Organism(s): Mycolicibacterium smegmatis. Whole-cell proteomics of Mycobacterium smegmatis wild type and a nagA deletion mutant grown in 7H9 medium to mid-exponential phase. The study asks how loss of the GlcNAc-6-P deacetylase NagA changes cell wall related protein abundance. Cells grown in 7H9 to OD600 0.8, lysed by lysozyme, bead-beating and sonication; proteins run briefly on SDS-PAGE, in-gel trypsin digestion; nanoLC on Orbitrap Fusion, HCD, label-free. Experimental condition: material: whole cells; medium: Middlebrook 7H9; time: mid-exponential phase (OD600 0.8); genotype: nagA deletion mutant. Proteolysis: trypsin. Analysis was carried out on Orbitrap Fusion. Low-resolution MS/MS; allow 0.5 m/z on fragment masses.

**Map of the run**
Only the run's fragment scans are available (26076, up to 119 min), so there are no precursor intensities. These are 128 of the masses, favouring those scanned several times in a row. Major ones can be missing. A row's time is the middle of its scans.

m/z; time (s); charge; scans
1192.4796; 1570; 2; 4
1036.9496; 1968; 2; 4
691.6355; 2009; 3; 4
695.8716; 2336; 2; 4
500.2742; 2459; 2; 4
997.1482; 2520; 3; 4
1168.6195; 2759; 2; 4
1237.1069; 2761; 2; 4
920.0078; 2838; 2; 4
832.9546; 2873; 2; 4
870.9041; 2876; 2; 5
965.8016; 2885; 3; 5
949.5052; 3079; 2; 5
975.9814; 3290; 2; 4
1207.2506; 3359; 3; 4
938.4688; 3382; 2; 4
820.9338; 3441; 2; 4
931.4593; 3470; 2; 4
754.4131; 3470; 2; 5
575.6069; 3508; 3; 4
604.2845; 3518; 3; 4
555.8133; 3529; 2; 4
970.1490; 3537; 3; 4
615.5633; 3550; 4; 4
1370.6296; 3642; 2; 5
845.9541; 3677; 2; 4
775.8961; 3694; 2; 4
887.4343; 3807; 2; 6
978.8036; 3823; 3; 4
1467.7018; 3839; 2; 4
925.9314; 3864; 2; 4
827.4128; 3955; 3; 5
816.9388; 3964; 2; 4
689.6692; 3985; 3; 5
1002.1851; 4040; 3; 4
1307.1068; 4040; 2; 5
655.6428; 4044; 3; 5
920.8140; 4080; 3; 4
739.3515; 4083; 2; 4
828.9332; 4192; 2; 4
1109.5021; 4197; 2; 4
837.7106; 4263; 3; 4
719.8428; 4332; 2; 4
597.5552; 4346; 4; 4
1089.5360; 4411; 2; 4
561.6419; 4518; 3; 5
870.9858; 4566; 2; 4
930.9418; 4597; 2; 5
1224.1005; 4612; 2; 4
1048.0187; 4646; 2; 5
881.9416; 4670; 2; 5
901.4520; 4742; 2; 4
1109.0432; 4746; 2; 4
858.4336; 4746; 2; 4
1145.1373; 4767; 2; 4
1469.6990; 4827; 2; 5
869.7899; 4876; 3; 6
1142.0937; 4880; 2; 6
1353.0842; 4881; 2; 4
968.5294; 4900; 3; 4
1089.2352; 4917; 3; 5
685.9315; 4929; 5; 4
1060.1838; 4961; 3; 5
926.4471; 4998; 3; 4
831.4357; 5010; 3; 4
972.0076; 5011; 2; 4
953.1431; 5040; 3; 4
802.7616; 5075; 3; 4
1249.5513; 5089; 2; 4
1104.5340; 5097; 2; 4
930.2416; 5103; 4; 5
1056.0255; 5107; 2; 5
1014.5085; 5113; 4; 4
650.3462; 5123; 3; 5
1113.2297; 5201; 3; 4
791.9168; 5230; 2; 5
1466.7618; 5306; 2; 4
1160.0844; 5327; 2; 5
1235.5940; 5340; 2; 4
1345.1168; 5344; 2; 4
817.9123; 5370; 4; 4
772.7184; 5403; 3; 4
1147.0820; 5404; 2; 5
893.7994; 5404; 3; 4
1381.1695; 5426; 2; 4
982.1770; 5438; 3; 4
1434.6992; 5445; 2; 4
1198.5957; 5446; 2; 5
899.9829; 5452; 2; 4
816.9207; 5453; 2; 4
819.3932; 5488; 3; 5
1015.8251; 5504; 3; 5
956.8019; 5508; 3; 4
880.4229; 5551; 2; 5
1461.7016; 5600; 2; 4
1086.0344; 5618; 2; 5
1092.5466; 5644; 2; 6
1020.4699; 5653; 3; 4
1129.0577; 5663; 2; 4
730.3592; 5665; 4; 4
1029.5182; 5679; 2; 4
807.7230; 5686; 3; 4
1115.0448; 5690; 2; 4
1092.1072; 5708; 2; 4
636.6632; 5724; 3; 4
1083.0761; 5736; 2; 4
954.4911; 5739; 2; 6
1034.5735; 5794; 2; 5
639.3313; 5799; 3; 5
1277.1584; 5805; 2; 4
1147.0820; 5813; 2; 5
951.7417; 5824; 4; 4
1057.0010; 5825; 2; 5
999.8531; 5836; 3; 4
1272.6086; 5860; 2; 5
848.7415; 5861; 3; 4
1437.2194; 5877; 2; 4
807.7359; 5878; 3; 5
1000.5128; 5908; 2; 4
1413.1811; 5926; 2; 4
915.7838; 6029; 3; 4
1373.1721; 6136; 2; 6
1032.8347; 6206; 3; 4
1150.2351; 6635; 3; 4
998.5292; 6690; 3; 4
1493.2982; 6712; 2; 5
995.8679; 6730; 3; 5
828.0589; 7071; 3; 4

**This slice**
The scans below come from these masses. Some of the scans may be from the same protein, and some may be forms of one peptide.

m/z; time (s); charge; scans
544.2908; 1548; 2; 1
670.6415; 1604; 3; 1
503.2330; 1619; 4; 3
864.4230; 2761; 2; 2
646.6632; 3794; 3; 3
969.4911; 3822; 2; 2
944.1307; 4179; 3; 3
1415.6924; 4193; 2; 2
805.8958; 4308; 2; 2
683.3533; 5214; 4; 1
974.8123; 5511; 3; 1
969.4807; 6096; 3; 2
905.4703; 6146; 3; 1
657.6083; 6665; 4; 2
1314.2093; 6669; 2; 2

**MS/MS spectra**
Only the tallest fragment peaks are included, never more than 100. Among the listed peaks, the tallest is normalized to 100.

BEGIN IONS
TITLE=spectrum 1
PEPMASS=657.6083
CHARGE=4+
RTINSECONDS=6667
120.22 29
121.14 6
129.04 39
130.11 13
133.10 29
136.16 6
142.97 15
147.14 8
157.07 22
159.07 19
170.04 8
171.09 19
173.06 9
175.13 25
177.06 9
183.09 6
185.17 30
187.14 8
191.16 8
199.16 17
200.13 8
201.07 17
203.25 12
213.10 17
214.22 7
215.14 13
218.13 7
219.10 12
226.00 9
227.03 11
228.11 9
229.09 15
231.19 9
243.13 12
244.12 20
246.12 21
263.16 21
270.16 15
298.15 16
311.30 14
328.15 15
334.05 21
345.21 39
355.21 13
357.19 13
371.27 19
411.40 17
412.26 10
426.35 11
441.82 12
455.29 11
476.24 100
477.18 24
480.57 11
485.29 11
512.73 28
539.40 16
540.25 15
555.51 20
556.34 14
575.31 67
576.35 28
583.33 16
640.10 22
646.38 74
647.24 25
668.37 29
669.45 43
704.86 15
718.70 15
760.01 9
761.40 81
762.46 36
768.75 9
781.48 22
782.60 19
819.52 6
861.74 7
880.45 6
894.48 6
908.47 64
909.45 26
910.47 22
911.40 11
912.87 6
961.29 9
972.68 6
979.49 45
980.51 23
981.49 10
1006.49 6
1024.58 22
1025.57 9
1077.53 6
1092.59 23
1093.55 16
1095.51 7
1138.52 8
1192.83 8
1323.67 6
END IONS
What it could be:
#1 LEKPEAIENLEAVVLAFDAVMVAR	0.99
Source protein: Pyruvate kinase (pyk, I7GAS3)
Ions assigned:
- 120.22: imm(F)
- 157.07: y1-H2O
- 175.13: y1
- 215.14: a2
- 229.09: y2-NH3
- 243.13: b2
- 246.12: y2
- 345.21: y3
- 371.27: b3
- 476.24: y4
- 477.18: y4 isotope
- 512.73: b9++
- 575.31: y5
- 576.35: y5 isotope
- 646.38: y6
- 647.24: y6 isotope
- 668.37: b6
- 669.45: b12++
- 761.40: y7
- 762.46: y7 isotope
- 768.75: b14++
- 781.48: b7
- 908.47: y8
- 909.45: y8 isotope
- 979.49: y9
- 1006.49: b9-H2O
- 1024.58: b9
- 1025.57: b9 isotope
- 1092.59: y10
- 1093.55: y10 isotope

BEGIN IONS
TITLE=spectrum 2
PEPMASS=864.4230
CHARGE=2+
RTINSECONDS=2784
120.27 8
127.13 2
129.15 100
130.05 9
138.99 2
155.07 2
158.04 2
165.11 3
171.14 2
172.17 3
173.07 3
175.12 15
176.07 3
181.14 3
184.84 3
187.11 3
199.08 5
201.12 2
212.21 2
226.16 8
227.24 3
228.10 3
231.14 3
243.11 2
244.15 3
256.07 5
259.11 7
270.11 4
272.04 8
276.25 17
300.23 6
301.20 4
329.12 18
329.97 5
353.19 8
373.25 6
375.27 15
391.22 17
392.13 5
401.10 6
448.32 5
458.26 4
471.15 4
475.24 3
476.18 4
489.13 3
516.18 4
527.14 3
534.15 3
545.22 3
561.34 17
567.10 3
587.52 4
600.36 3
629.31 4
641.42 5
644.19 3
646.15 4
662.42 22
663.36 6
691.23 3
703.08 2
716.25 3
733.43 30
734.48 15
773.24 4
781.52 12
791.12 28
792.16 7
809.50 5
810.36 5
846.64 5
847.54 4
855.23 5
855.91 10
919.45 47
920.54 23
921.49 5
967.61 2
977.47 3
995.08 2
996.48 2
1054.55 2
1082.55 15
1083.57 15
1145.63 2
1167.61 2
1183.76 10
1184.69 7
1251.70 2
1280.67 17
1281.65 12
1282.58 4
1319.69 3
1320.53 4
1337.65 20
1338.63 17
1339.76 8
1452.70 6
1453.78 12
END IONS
What it could be:
#1 FKDGPTYWATGETVR	0.99
Source protein: Pyruvate kinase (pyk, I7GAS3)
Ions assigned:
- 175.12: y1
- 259.11: b2-NH3
- 276.25: b2
- 373.25: b3-H2O
- 375.27: y3
- 391.22: b3
- 392.13: b3 isotope
- 448.32: b4
- 545.22: b5
- 561.34: y5
- 629.31: b6-NH3
- 662.42: y6
- 663.36: y6 isotope
- 733.43: y7
- 734.48: y7 isotope
- 791.12: y14++
- 809.50: b7
- 919.45: y8
- 920.54: y8 isotope
- 977.47: b8-H2O
- 1082.55: y9
- 1167.61: b10
- 1183.76: y10
- 1184.69: y10 isotope
- 1280.67: y11
- 1281.65: y11 isotope
- 1319.69: y12-H2O
- 1337.65: y12
- 1338.63: y12 isotope
- 1452.70: y13

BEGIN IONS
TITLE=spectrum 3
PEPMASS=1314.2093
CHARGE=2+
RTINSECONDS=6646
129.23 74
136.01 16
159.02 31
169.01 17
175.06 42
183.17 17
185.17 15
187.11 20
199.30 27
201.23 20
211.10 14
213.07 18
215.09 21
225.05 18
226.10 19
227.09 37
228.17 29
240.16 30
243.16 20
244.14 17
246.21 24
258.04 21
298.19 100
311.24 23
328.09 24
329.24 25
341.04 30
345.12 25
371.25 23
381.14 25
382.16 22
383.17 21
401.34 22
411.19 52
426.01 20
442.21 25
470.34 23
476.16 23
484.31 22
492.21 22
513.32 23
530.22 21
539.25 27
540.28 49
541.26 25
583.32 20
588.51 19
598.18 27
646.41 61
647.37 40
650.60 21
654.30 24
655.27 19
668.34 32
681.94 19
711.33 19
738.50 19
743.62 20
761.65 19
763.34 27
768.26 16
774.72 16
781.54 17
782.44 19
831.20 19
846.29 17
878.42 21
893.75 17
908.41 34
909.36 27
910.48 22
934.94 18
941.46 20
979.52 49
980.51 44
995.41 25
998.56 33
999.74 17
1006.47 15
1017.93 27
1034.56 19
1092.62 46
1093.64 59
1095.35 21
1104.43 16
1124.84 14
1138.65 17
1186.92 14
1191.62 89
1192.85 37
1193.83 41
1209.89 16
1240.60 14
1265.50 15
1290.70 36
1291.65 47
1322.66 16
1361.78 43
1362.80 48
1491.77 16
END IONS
The same neutral mass as scan 1, in a different charge state and at about the same time. Recurring here: scan 1's y1, y2, y3, y4, y6, y8, y9 and y10.
What it could be:
#1 LEKPEAIENLEAVVLAFDAVMVAR	0.98
Source protein: Pyruvate kinase (pyk, I7GAS3)
Ions assigned:
- 175.06: y1
- 215.09: a2
- 225.05: b2-H2O
- 243.16: b2
- 246.21: y2
- 345.12: y3
- 371.25: b3
- 476.16: y4
- 646.41: y6
- 668.34: b6
- 763.34: b7-H2O
- 781.54: b7
- 908.41: y8
- 910.48: b8
- 979.52: y9
- 1006.47: b9-H2O
- 1092.62: y10
- 1191.62: y11
- 1290.70: y12
- 1361.78: y13

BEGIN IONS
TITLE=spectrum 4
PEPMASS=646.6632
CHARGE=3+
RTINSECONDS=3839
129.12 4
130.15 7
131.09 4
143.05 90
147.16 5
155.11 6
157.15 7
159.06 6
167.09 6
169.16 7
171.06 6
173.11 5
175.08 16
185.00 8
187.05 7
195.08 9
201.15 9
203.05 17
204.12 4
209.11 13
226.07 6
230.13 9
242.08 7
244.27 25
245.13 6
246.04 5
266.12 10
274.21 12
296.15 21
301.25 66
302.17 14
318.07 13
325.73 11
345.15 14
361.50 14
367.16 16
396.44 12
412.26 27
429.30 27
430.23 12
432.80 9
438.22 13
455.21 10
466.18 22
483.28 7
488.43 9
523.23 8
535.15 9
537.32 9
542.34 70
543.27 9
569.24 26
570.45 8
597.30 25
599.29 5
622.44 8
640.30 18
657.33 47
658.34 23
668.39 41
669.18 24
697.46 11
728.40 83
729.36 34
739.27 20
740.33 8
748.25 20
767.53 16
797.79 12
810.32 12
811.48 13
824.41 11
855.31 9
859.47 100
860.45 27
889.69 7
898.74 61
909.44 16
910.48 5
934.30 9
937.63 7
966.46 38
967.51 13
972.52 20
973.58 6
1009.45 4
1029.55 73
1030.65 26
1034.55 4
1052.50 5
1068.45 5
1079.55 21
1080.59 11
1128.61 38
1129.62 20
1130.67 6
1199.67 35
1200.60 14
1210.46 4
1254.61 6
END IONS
What it could be:
#1 AASDVTGHAVGIMADLQGPK	0.99
Source protein: Pyruvate kinase (pyk, I7GAS3)
Ions assigned:
- 129.12: y1-H2O
- 130.15: y1-NH3
- 143.05: b2
- 147.16: y1
- 230.13: b3
- 244.27: y2
- 301.25: y3
- 345.15: b4
- 412.26: y4-NH3
- 429.30: y4
- 455.21: b10++
- 542.34: y5
- 543.27: y5 isotope
- 640.30: y6-NH3
- 657.33: y6
- 658.34: y6 isotope
- 697.46: y14++
- 728.40: y7
- 729.36: y7 isotope
- 739.27: b8
- 740.33: b8 isotope
- 748.25: y15++
- 810.32: b9
- 859.47: y8
- 860.45: y8 isotope
- 898.74: y18++
- 909.44: b10
- 910.48: b10 isotope
- 934.30: y19++
- 966.46: b11
- 967.51: b11 isotope
- 972.52: y9
- 973.58: y9 isotope
- 1029.55: y10
- 1030.65: y10 isotope
- 1079.55: b12
- 1080.59: b12 isotope
- 1128.61: y11
- 1129.62: y11 isotope
- 1199.67: y12
- 1200.60: y12 isotope
- 1210.46: b13

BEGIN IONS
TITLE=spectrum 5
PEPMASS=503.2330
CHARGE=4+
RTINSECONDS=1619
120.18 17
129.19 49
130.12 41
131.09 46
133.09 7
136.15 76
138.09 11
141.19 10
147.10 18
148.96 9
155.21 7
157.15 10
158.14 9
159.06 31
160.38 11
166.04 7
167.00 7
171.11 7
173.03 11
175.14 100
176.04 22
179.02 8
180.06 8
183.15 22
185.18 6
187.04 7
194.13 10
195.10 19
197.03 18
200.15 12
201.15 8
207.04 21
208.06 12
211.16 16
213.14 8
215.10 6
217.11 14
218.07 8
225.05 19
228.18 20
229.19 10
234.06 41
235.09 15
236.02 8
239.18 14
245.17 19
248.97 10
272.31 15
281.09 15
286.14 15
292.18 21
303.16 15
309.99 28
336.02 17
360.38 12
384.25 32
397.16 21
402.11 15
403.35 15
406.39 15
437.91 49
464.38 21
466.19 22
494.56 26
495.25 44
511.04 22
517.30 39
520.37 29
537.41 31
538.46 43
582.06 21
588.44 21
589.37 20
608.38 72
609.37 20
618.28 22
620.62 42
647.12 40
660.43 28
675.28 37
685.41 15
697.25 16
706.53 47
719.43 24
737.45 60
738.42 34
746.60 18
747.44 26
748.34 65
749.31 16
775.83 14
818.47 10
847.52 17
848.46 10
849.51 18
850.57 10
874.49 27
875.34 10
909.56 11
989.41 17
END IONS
What it could be:
#1 LNFSHGDYSDHEAAYKR	0.99
Source protein: Pyruvate kinase (pyk, I7GAS3)
Ions assigned:
- 120.18: imm(F)
- 136.15: imm(Y)
- 157.15: y1-H2O
- 175.14: y1
- 200.15: a2
- 211.16: b2-NH3
- 228.18: b2
- 303.16: y2
- 437.91: y7++
- 495.25: y8++
- 517.30: y13+++
- 537.41: y4
- 608.38: y5
- 609.37: y5 isotope
- 620.62: y10++
- 706.53: y12++
- 719.43: y6-H2O
- 737.45: y6
- 738.42: y6 isotope
- 818.47: y14++
- 874.49: y7
- 875.34: y7 isotope
- 989.41: y8

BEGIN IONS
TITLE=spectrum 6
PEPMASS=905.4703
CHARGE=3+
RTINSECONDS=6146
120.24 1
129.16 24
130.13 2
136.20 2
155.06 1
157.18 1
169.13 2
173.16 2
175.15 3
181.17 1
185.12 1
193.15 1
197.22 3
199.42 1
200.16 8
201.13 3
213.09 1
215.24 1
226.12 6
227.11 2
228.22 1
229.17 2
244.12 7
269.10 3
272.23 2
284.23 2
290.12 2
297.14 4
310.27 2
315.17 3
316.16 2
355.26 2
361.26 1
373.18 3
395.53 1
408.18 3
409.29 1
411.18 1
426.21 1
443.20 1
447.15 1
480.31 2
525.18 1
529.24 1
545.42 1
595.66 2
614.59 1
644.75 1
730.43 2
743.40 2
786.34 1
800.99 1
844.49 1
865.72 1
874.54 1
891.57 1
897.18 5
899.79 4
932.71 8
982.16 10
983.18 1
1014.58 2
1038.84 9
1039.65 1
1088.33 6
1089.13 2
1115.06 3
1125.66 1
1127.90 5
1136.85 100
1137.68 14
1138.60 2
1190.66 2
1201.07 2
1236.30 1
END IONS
What it could be:
#1 ENAKPVIVATQMLESMIENSRPTR	0.99
Source protein: Pyruvate kinase (pyk, I7GAS3)
Ions assigned:
- 175.15: y1
- 226.12: b2-H2O
- 244.12: b2
- 297.14: b3-H2O
- 315.17: b3
- 373.18: y3
- 897.18: y15++
- 899.79: precursor-H2O+++
- 932.71: y16++
- 982.16: y17++
- 1038.84: y18++
- 1088.33: y19++
- 1136.85: y20++

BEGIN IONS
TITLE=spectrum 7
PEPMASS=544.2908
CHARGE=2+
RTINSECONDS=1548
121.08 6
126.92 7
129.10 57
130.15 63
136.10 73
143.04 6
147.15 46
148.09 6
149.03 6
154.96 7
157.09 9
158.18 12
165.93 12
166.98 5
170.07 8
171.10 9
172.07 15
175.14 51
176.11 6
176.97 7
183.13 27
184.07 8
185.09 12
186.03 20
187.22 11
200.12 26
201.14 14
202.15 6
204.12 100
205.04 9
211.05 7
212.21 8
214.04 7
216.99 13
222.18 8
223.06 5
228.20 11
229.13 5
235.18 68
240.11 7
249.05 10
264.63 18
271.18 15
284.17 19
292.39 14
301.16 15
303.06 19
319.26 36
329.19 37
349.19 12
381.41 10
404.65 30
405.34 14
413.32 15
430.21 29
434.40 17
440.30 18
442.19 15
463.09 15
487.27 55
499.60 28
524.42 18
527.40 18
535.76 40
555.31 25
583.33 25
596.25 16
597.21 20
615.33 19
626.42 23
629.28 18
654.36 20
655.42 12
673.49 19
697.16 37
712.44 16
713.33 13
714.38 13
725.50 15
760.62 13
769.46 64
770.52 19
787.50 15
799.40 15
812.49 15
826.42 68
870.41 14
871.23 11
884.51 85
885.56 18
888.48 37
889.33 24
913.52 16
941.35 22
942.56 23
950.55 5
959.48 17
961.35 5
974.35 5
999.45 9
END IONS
What it could be:
#1 GDRLLVDDGK	0.99
Source protein: Pyruvate kinase (pyk, I7GAS3)
Ions assigned:
- 129.10: y1-H2O
- 130.15: y1-NH3
- 147.15: y1
- 154.96: b2-H2O
- 204.12: y2
- 301.16: a3 or y3-H2O
- 319.26: y3
- 329.19: b3
- 442.19: b4
- 535.76: precursor-H2O++
- 555.31: b5
- 654.36: b6
- 769.46: b7
- 770.52: b7 isotope
- 884.51: b8
- 885.56: b8 isotope

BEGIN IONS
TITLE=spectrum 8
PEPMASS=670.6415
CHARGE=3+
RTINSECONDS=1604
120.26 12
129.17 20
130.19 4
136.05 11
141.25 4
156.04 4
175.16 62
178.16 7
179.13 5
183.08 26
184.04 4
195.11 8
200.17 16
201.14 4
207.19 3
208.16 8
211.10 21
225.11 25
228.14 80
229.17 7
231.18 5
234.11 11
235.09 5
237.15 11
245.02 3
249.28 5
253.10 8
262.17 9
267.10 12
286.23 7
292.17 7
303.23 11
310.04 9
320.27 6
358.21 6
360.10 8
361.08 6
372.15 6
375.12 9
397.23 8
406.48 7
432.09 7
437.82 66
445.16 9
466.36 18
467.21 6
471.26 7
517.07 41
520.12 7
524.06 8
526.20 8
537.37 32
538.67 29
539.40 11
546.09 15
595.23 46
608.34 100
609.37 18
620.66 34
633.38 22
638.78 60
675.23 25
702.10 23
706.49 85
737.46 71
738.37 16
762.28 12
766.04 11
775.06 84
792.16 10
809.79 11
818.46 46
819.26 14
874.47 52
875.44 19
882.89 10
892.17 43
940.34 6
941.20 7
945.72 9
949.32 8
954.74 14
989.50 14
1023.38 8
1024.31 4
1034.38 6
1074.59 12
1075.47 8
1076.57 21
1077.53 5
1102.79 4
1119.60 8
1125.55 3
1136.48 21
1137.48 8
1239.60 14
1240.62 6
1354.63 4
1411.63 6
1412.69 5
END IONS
Same neutral mass as scan 5, in a different charge state and at about the same time. Recurring here: that scan's y6, y7, y7++, y8, y10++, y12++, y13+++ and y14++.
What it could be:
#1 LNFSHGDYSDHEAAYKR	0.99
Source protein: Pyruvate kinase (pyk, I7GAS3)
Ions assigned:
- 136.05: imm(Y)
- 175.16: y1
- 200.17: a2
- 211.10: b2-NH3
- 228.14: b2
- 286.23: y2-NH3
- 303.23: y2
- 358.21: b3-NH3
- 375.12: b3
- 437.82: y7++
- 445.16: b4-NH3
- 466.36: y3
- 467.21: y3 isotope
- 517.07: y13+++
- 537.37: y4
- 538.67: y9++
- 546.09: y14+++
- 595.23: y15+++
- 608.34: y5
- 609.37: y5 isotope
- 620.66: y10++
- 702.10: b12++
- 706.49: y12++
- 737.46: y6
- 738.37: y6 isotope
- 766.04: y13-H2O++
- 775.06: y13++
- 818.46: y14++
- 874.47: y7
- 875.44: y7 isotope
- 882.89: y15-H2O++
- 892.17: y15++
- 949.32: y16++
- 989.50: y8
- 1076.57: y9
- 1077.53: y9 isotope
- 1136.48: b10
- 1137.48: b10 isotope
- 1239.60: y10
- 1240.62: y10 isotope
- 1354.63: y11
- 1411.63: y12
- 1412.69: y12 isotope

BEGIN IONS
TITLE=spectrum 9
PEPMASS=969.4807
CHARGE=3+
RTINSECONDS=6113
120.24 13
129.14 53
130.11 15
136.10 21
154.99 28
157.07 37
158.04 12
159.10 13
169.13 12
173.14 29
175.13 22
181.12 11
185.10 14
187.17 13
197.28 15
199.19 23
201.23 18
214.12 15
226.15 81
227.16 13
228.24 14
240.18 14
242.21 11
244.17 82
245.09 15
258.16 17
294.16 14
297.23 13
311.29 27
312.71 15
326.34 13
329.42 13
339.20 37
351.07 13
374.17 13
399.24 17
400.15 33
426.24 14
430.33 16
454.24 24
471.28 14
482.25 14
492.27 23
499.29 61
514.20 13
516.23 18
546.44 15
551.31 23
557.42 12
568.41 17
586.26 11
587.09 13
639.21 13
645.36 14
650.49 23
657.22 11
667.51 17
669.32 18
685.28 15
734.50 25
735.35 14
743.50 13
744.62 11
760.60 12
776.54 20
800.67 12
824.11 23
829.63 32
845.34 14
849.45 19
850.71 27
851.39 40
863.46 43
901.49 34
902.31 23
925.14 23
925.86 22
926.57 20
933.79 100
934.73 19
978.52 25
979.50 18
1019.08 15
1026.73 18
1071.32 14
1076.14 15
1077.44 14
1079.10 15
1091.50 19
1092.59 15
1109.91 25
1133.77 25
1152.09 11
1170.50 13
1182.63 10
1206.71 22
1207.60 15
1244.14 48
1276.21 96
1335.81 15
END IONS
What it could be:
#1 GVSLPGMNVSVPAM(+15.99)SEKDIEDLEFAVR	0.98
Source protein: Pyruvate kinase (pyk, I7GAS3)
Ions assigned:
- 129.14: a2
- 157.07: b2
- 173.14: y3++
- 175.13: y1
- 226.15: b3-H2O
- 244.17: b3
- 311.29: y5++
- 339.20: b4-H2O
- 426.24: a5
- 454.24: b5
- 492.27: y4
- 546.44: y9++
- 734.50: y6
- 735.35: y6 isotope
- 849.45: y7
- 851.39: b17++
- 933.79: y16++
- 978.52: y8
- 979.50: y8 isotope
- 1026.73: y18++
- 1076.14: y19++
- 1091.50: y9
- 1092.59: y9 isotope
- 1206.71: y10
- 1207.60: y10 isotope

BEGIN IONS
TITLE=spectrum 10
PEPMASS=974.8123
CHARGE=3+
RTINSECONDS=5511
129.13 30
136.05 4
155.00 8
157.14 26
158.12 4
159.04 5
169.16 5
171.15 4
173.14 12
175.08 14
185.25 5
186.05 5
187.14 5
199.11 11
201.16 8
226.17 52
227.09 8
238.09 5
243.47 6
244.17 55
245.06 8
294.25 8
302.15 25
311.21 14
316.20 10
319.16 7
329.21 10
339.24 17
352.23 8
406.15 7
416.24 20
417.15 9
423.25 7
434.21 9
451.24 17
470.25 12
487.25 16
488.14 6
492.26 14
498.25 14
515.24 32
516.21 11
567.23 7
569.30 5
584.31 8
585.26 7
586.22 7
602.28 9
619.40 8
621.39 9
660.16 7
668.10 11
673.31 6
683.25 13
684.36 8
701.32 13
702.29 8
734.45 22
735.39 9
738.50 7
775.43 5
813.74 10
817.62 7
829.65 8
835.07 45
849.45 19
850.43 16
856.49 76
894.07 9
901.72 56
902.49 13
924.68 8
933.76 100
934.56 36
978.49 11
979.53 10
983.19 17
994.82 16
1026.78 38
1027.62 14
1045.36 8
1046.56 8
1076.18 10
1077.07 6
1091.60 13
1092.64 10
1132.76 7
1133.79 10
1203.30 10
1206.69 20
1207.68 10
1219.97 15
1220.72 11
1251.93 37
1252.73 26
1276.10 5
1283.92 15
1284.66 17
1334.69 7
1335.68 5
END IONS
Against scan 9, the neutral mass is about 15.99 Da heavier. Shared peaks include that scan's y5++, y6, y7, y8, y9, y16++, y18++ and y19++.
What it could be:
#1 GVSLPGM(+15.99)NVSVPAM(+15.99)SEKDIEDLEFAVR	0.99
Source protein: Pyruvate kinase (pyk, I7GAS3)
Ions assigned:
- 129.13: a2
- 157.14: b2
- 173.14: y3++
- 175.08: y1
- 226.17: b3-H2O
- 244.17: b3
- 311.21: y5++
- 329.21: a4
- 339.24: b4-H2O
- 492.26: y4
- 621.39: y5
- 668.10: y11++
- 734.45: y6
- 735.39: y6 isotope
- 849.45: y7
- 856.49: y23+++
- 894.07: y24+++
- 933.76: y16++
- 978.49: y8
- 983.19: y17++
- 1026.78: y18++
- 1076.18: y19++
- 1091.60: y9
- 1092.64: y9 isotope
- 1206.69: y10 or y21++
- 1283.92: y23++
- 1334.69: y11
- 1335.68: y11 isotope

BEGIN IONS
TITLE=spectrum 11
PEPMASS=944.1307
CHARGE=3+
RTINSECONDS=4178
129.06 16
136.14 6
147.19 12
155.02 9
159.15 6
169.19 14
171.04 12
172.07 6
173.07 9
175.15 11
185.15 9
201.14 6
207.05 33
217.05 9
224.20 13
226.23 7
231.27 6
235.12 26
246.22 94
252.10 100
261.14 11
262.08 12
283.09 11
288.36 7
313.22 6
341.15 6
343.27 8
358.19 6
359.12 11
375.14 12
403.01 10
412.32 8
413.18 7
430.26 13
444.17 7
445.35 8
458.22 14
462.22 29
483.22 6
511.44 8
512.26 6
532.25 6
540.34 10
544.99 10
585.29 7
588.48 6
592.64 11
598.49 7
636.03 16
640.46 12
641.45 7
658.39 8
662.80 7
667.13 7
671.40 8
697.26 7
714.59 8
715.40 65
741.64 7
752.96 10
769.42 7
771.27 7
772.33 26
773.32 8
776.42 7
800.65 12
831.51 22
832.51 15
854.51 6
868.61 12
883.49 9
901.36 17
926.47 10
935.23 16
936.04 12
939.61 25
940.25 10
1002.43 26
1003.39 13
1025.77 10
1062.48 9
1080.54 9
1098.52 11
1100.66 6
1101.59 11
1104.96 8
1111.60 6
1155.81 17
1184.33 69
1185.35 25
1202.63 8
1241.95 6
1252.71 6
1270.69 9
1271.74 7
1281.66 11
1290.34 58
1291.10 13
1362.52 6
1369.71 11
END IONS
What it could be:
#1 VALKVEEVDGDDVVC(+57.02)TVTEGGPVSNNK	0.99
Source protein: Pyruvate kinase (pyk, I7GAS3)
Ions assigned:
- 129.06: y1-H2O
- 147.19: y1
- 171.04: b2
- 207.05: b4++
- 261.14: y2
- 375.14: y3
- 412.32: b4
- 444.17: y4-H2O
- 462.22: y4
- 511.44: b5
- 636.03: b12++
- 640.46: b6
- 658.39: y6
- 697.26: y7-H2O
- 715.40: y7
- 769.42: b7
- 772.33: y8
- 773.32: y8 isotope
- 868.61: b8
- 901.36: y9
- 1002.43: y10
- 1003.39: y10 isotope
- 1101.59: y11
- 1202.63: y12
- 1270.69: b12
- 1271.74: b12 isotope
- 1362.52: y13
- 1369.71: b13

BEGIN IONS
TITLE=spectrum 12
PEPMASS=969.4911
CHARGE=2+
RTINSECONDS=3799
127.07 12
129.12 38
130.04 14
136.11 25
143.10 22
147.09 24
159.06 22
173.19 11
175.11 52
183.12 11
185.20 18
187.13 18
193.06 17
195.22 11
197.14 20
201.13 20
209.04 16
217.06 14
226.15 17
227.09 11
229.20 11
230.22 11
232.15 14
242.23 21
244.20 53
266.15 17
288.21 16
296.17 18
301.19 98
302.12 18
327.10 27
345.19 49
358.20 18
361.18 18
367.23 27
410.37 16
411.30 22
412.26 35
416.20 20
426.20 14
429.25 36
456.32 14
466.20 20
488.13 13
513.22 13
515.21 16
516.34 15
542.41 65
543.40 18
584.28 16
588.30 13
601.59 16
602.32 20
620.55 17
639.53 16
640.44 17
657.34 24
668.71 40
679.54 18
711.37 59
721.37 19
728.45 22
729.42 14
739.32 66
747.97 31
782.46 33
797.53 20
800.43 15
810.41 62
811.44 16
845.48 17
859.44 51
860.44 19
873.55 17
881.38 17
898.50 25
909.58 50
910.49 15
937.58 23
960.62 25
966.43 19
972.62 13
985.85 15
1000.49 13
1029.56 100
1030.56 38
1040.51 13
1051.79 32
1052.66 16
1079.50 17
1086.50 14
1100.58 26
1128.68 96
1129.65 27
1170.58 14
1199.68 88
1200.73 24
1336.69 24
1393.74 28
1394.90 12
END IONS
The same neutral mass as scan 4, in a different charge state. Shared peaks include scan 4's y7, y8, y9, y10, y11, y12, y15++ and y18++.
What it could be:
#1 AASDVTGHAVGIMADLQGPK	0.99
Source protein: Pyruvate kinase (pyk, I7GAS3)
Ions assigned:
- 129.12: y1-H2O
- 143.10: b2
- 147.09: y1
- 226.15: y2-H2O
- 230.22: b3
- 244.20: y2
- 301.19: y3
- 327.10: b4-H2O
- 345.19: b4
- 411.30: y4-H2O
- 412.26: y4-NH3
- 416.20: a5
- 426.20: b5-H2O
- 429.25: y4
- 542.41: y5
- 543.40: y5 isotope
- 584.28: b7-H2O
- 602.32: b7
- 657.34: y6
- 711.37: a8 or y7-NH3
- 721.37: b8-H2O
- 728.45: y7
- 739.32: b8
- 747.97: y15++
- 782.46: a9
- 797.53: y16++
- 810.41: b9
- 811.44: b9 isotope
- 859.44: y8
- 860.44: y8 isotope
- 898.50: y18++
- 909.58: b10
- 910.49: b10 isotope
- 960.62: precursor-H2O++
- 966.43: b11
- 972.62: y9
- 1029.56: y10
- 1030.56: y10 isotope
- 1079.50: b12
- 1128.68: y11
- 1129.65: y11 isotope
- 1199.68: y12
- 1200.73: y12 isotope
- 1336.69: y13
- 1393.74: y14
- 1394.90: y14 isotope

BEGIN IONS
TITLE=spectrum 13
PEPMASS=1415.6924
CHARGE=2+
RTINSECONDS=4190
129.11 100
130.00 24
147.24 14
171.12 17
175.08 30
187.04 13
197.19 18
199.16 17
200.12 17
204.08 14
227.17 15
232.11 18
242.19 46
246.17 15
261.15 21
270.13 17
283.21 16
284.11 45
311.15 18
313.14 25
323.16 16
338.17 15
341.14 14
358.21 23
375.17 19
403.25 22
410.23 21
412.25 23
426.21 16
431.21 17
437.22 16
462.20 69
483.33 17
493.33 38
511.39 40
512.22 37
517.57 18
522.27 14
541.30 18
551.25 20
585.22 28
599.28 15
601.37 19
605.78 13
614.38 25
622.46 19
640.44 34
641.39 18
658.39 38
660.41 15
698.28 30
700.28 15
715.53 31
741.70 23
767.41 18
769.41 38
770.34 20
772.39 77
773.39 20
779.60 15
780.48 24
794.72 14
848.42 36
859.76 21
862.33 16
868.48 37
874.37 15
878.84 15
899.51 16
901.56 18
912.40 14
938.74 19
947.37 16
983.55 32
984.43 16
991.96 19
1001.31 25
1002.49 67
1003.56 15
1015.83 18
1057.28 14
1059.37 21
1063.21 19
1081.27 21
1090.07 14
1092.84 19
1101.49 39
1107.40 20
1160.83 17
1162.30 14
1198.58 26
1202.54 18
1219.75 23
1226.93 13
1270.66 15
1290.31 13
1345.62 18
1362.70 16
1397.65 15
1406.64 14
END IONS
Same neutral mass as scan 11, in a different charge state and at about the same time. Recurring here: scan 11's y6, y7, y8, y9, y10, y11, y12 and y13.
What it could be:
#1 VALKVEEVDGDDVVC(+57.02)TVTEGGPVSNNK	0.99
Source protein: Pyruvate kinase (pyk, I7GAS3)
Ions assigned:
- 129.11: y1-H2O
- 147.24: y1
- 171.12: b2
- 261.15: y2
- 284.11: b3
- 358.21: y3-NH3
- 375.17: y3
- 412.25: b4
- 462.20: y4
- 483.33: a5
- 493.33: b5-H2O
- 511.39: b5
- 622.46: b6-H2O
- 640.44: b6
- 641.39: b6 isotope
- 658.39: y6
- 715.53: y7
- 769.41: b7
- 770.34: b7 isotope
- 772.39: y8
- 773.39: y8 isotope
- 868.48: b8
- 901.56: y9
- 983.55: b9
- 1002.49: y10
- 1003.56: y10 isotope
- 1101.49: y11
- 1202.54: y12
- 1270.66: b12
- 1345.62: y13-NH3
- 1362.70: y13
- 1406.64: precursor-H2O++

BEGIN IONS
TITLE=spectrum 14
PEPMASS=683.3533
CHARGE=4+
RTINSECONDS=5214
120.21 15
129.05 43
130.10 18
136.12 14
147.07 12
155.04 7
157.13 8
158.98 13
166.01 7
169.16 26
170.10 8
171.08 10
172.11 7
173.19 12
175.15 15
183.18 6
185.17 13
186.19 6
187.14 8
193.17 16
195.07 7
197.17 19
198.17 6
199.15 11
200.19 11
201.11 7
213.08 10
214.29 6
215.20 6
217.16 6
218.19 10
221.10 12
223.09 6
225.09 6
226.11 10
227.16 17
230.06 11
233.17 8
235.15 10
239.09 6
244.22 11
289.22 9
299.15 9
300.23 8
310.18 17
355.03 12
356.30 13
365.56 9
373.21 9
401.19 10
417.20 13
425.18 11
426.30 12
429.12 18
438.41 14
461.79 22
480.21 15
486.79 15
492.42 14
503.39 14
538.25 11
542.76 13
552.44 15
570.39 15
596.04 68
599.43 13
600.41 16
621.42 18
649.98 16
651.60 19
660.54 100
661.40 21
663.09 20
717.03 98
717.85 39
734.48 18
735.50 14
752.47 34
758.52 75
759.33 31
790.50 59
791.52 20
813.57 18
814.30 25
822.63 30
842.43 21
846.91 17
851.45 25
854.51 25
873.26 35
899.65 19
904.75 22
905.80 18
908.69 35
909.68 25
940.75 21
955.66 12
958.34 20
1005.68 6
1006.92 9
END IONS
Against scan 6, the neutral mass is about 16.00 Da heavier. The peaks in common include that scan's b2, y1 and y3. Moved by the same mass, divided by the ion's charge: scan 6's y16++ to 940.75.
What it could be:
#1 ENAKPVIVATQM(+15.99)LESMIENSRPTR	0.99
Source protein: Pyruvate kinase (pyk, I7GAS3)
Ions assigned:
- 157.13: y1-H2O
- 175.15: y1
- 226.11: b2-H2O
- 244.22: b2
- 373.21: y3
- 425.18: b4-H2O
- 426.30: b8++ or b4-NH3
- 461.79: b9++
- 596.04: y10++
- 649.98: b12++
- 660.54: y17+++ or y11++
- 717.03: y12++
- 752.47: b7
- 790.50: y13++
- 842.43: y7-NH3
- 851.45: b8
- 854.51: y14++
- 940.75: y16++
- 1005.68: b10-H2O

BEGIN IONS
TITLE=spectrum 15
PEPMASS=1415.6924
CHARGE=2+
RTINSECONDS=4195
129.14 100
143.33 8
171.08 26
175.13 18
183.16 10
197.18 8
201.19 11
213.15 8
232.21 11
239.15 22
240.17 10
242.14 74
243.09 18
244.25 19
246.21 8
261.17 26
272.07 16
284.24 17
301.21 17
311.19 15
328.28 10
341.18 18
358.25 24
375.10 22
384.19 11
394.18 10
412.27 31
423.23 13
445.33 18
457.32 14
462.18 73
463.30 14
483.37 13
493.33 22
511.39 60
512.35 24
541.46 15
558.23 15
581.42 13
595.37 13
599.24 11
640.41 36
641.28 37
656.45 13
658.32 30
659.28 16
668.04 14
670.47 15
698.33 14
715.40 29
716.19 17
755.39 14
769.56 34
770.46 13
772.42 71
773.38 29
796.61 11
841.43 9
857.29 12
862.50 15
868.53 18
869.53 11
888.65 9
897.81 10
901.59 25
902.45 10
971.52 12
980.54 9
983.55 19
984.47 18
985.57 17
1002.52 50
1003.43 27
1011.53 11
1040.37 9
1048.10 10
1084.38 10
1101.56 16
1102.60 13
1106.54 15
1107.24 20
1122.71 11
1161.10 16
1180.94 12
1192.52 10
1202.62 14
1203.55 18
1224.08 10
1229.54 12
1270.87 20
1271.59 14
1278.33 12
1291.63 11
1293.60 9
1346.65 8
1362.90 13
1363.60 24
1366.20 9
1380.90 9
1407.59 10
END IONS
The same precursor as scan 13 and at about the same time. The peaks in common include that scan's y4, y6, y7, y8, y9, y10, y11 and y12.
What it could be:
#1 VALKVEEVDGDDVVC(+57.02)TVTEGGPVSNNK	0.99
Source protein: Pyruvate kinase (pyk, I7GAS3)
Ions assigned:
- 129.14: y1-H2O
- 171.08: b2
- 261.17: y2
- 284.24: b3
- 375.10: y3
- 412.27: b4
- 462.18: y4
- 463.30: y4 isotope
- 483.37: a5
- 493.33: b5-H2O
- 511.39: b5
- 512.35: b5 isotope
- 640.41: b6
- 658.32: y6
- 659.28: y6 isotope
- 698.33: y7-NH3
- 715.40: y7
- 755.39: y8-NH3
- 769.56: b7
- 770.46: b7 isotope
- 772.42: y8
- 773.38: y8 isotope
- 868.53: b8
- 869.53: b8 isotope
- 901.59: y9
- 902.45: y9 isotope
- 983.55: b9
- 1002.52: y10
- 1003.43: y10 isotope
- 1101.56: y11
- 1102.60: y11 isotope
- 1202.62: y12
- 1366.20: y26++

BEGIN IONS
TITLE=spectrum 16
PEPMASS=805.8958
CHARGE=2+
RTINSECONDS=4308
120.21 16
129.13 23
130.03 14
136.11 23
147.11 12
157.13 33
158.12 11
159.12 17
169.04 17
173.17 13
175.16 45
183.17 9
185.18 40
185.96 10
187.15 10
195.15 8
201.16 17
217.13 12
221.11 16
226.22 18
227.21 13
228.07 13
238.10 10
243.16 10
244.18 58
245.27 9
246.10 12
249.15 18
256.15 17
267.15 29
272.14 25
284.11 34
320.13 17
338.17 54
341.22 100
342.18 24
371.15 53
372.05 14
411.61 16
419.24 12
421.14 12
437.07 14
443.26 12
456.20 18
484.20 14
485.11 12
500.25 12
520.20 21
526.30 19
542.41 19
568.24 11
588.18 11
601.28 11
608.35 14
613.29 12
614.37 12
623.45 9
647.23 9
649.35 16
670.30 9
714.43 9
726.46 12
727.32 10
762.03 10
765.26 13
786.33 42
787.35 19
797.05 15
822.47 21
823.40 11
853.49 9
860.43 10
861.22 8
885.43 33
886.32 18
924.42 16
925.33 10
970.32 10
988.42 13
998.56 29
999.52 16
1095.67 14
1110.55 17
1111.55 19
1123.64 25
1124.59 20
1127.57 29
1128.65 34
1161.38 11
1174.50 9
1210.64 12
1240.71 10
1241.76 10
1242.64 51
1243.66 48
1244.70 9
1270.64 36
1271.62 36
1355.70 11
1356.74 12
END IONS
What it could be:
#1 SPADIELVHEVMDR	0.99
Source protein: Pyruvate kinase (pyk, I7GAS3)
Ions assigned:
- 157.13: a2
- 175.16: y1
- 185.18: b2
- 238.10: b3-H2O
- 256.15: b3
- 272.14: y2-H2O
- 371.15: b4
- 372.05: b4 isotope
- 421.14: y3
- 443.26: y7++
- 456.20: a5
- 484.20: b5
- 520.20: y4
- 613.29: b6
- 649.35: y5
- 726.46: b7
- 786.33: y6
- 787.35: y6 isotope
- 797.05: precursor-H2O++
- 885.43: y7
- 886.32: y7 isotope
- 998.56: y8
- 999.52: y8 isotope
- 1110.55: y9-NH3
- 1127.57: y9
- 1240.71: y10
- 1355.70: y11

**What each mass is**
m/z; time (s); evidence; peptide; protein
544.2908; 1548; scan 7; GDRLLVDDGK; pyk
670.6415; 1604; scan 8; LNFSHGDYSDHEAAYKR; pyk
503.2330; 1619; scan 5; LNFSHGDYSDHEAAYKR; pyk
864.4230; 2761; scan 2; FKDGPTYWATGETVR; pyk
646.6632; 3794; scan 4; AASDVTGHAVGIMADLQGPK; pyk
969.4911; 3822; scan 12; AASDVTGHAVGIMADLQGPK; pyk
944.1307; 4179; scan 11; VALKVEEVDGDDVVC(+57.02)TVTEGGPVSNNK; pyk
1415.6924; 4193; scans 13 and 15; VALKVEEVDGDDVVC(+57.02)TVTEGGPVSNNK; pyk
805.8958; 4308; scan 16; SPADIELVHEVMDR; pyk
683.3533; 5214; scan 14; ENAKPVIVATQM(+15.99)LESMIENSRPTR; pyk
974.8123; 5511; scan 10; GVSLPGM(+15.99)NVSVPAM(+15.99)SEKDIEDLEFAVR; pyk
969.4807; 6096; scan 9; GVSLPGMNVSVPAM(+15.99)SEKDIEDLEFAVR; pyk
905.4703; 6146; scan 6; ENAKPVIVATQMLESMIENSRPTR; pyk
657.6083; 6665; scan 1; LEKPEAIENLEAVVLAFDAVMVAR; pyk
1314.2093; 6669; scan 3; LEKPEAIENLEAVVLAFDAVMVAR; pyk

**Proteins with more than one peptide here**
- Scans 1, 2, 3, 4, 5, 6, 7, 8, 9, 10, 11, 12, 13, 14, 15 and 16: 9 peptides of Pyruvate kinase (pyk, I7GAS3). These scans cover residues 34-50, 53-72, 78-92, 119-182, 195-208, 219-242 and 267-290 of its 472 residues.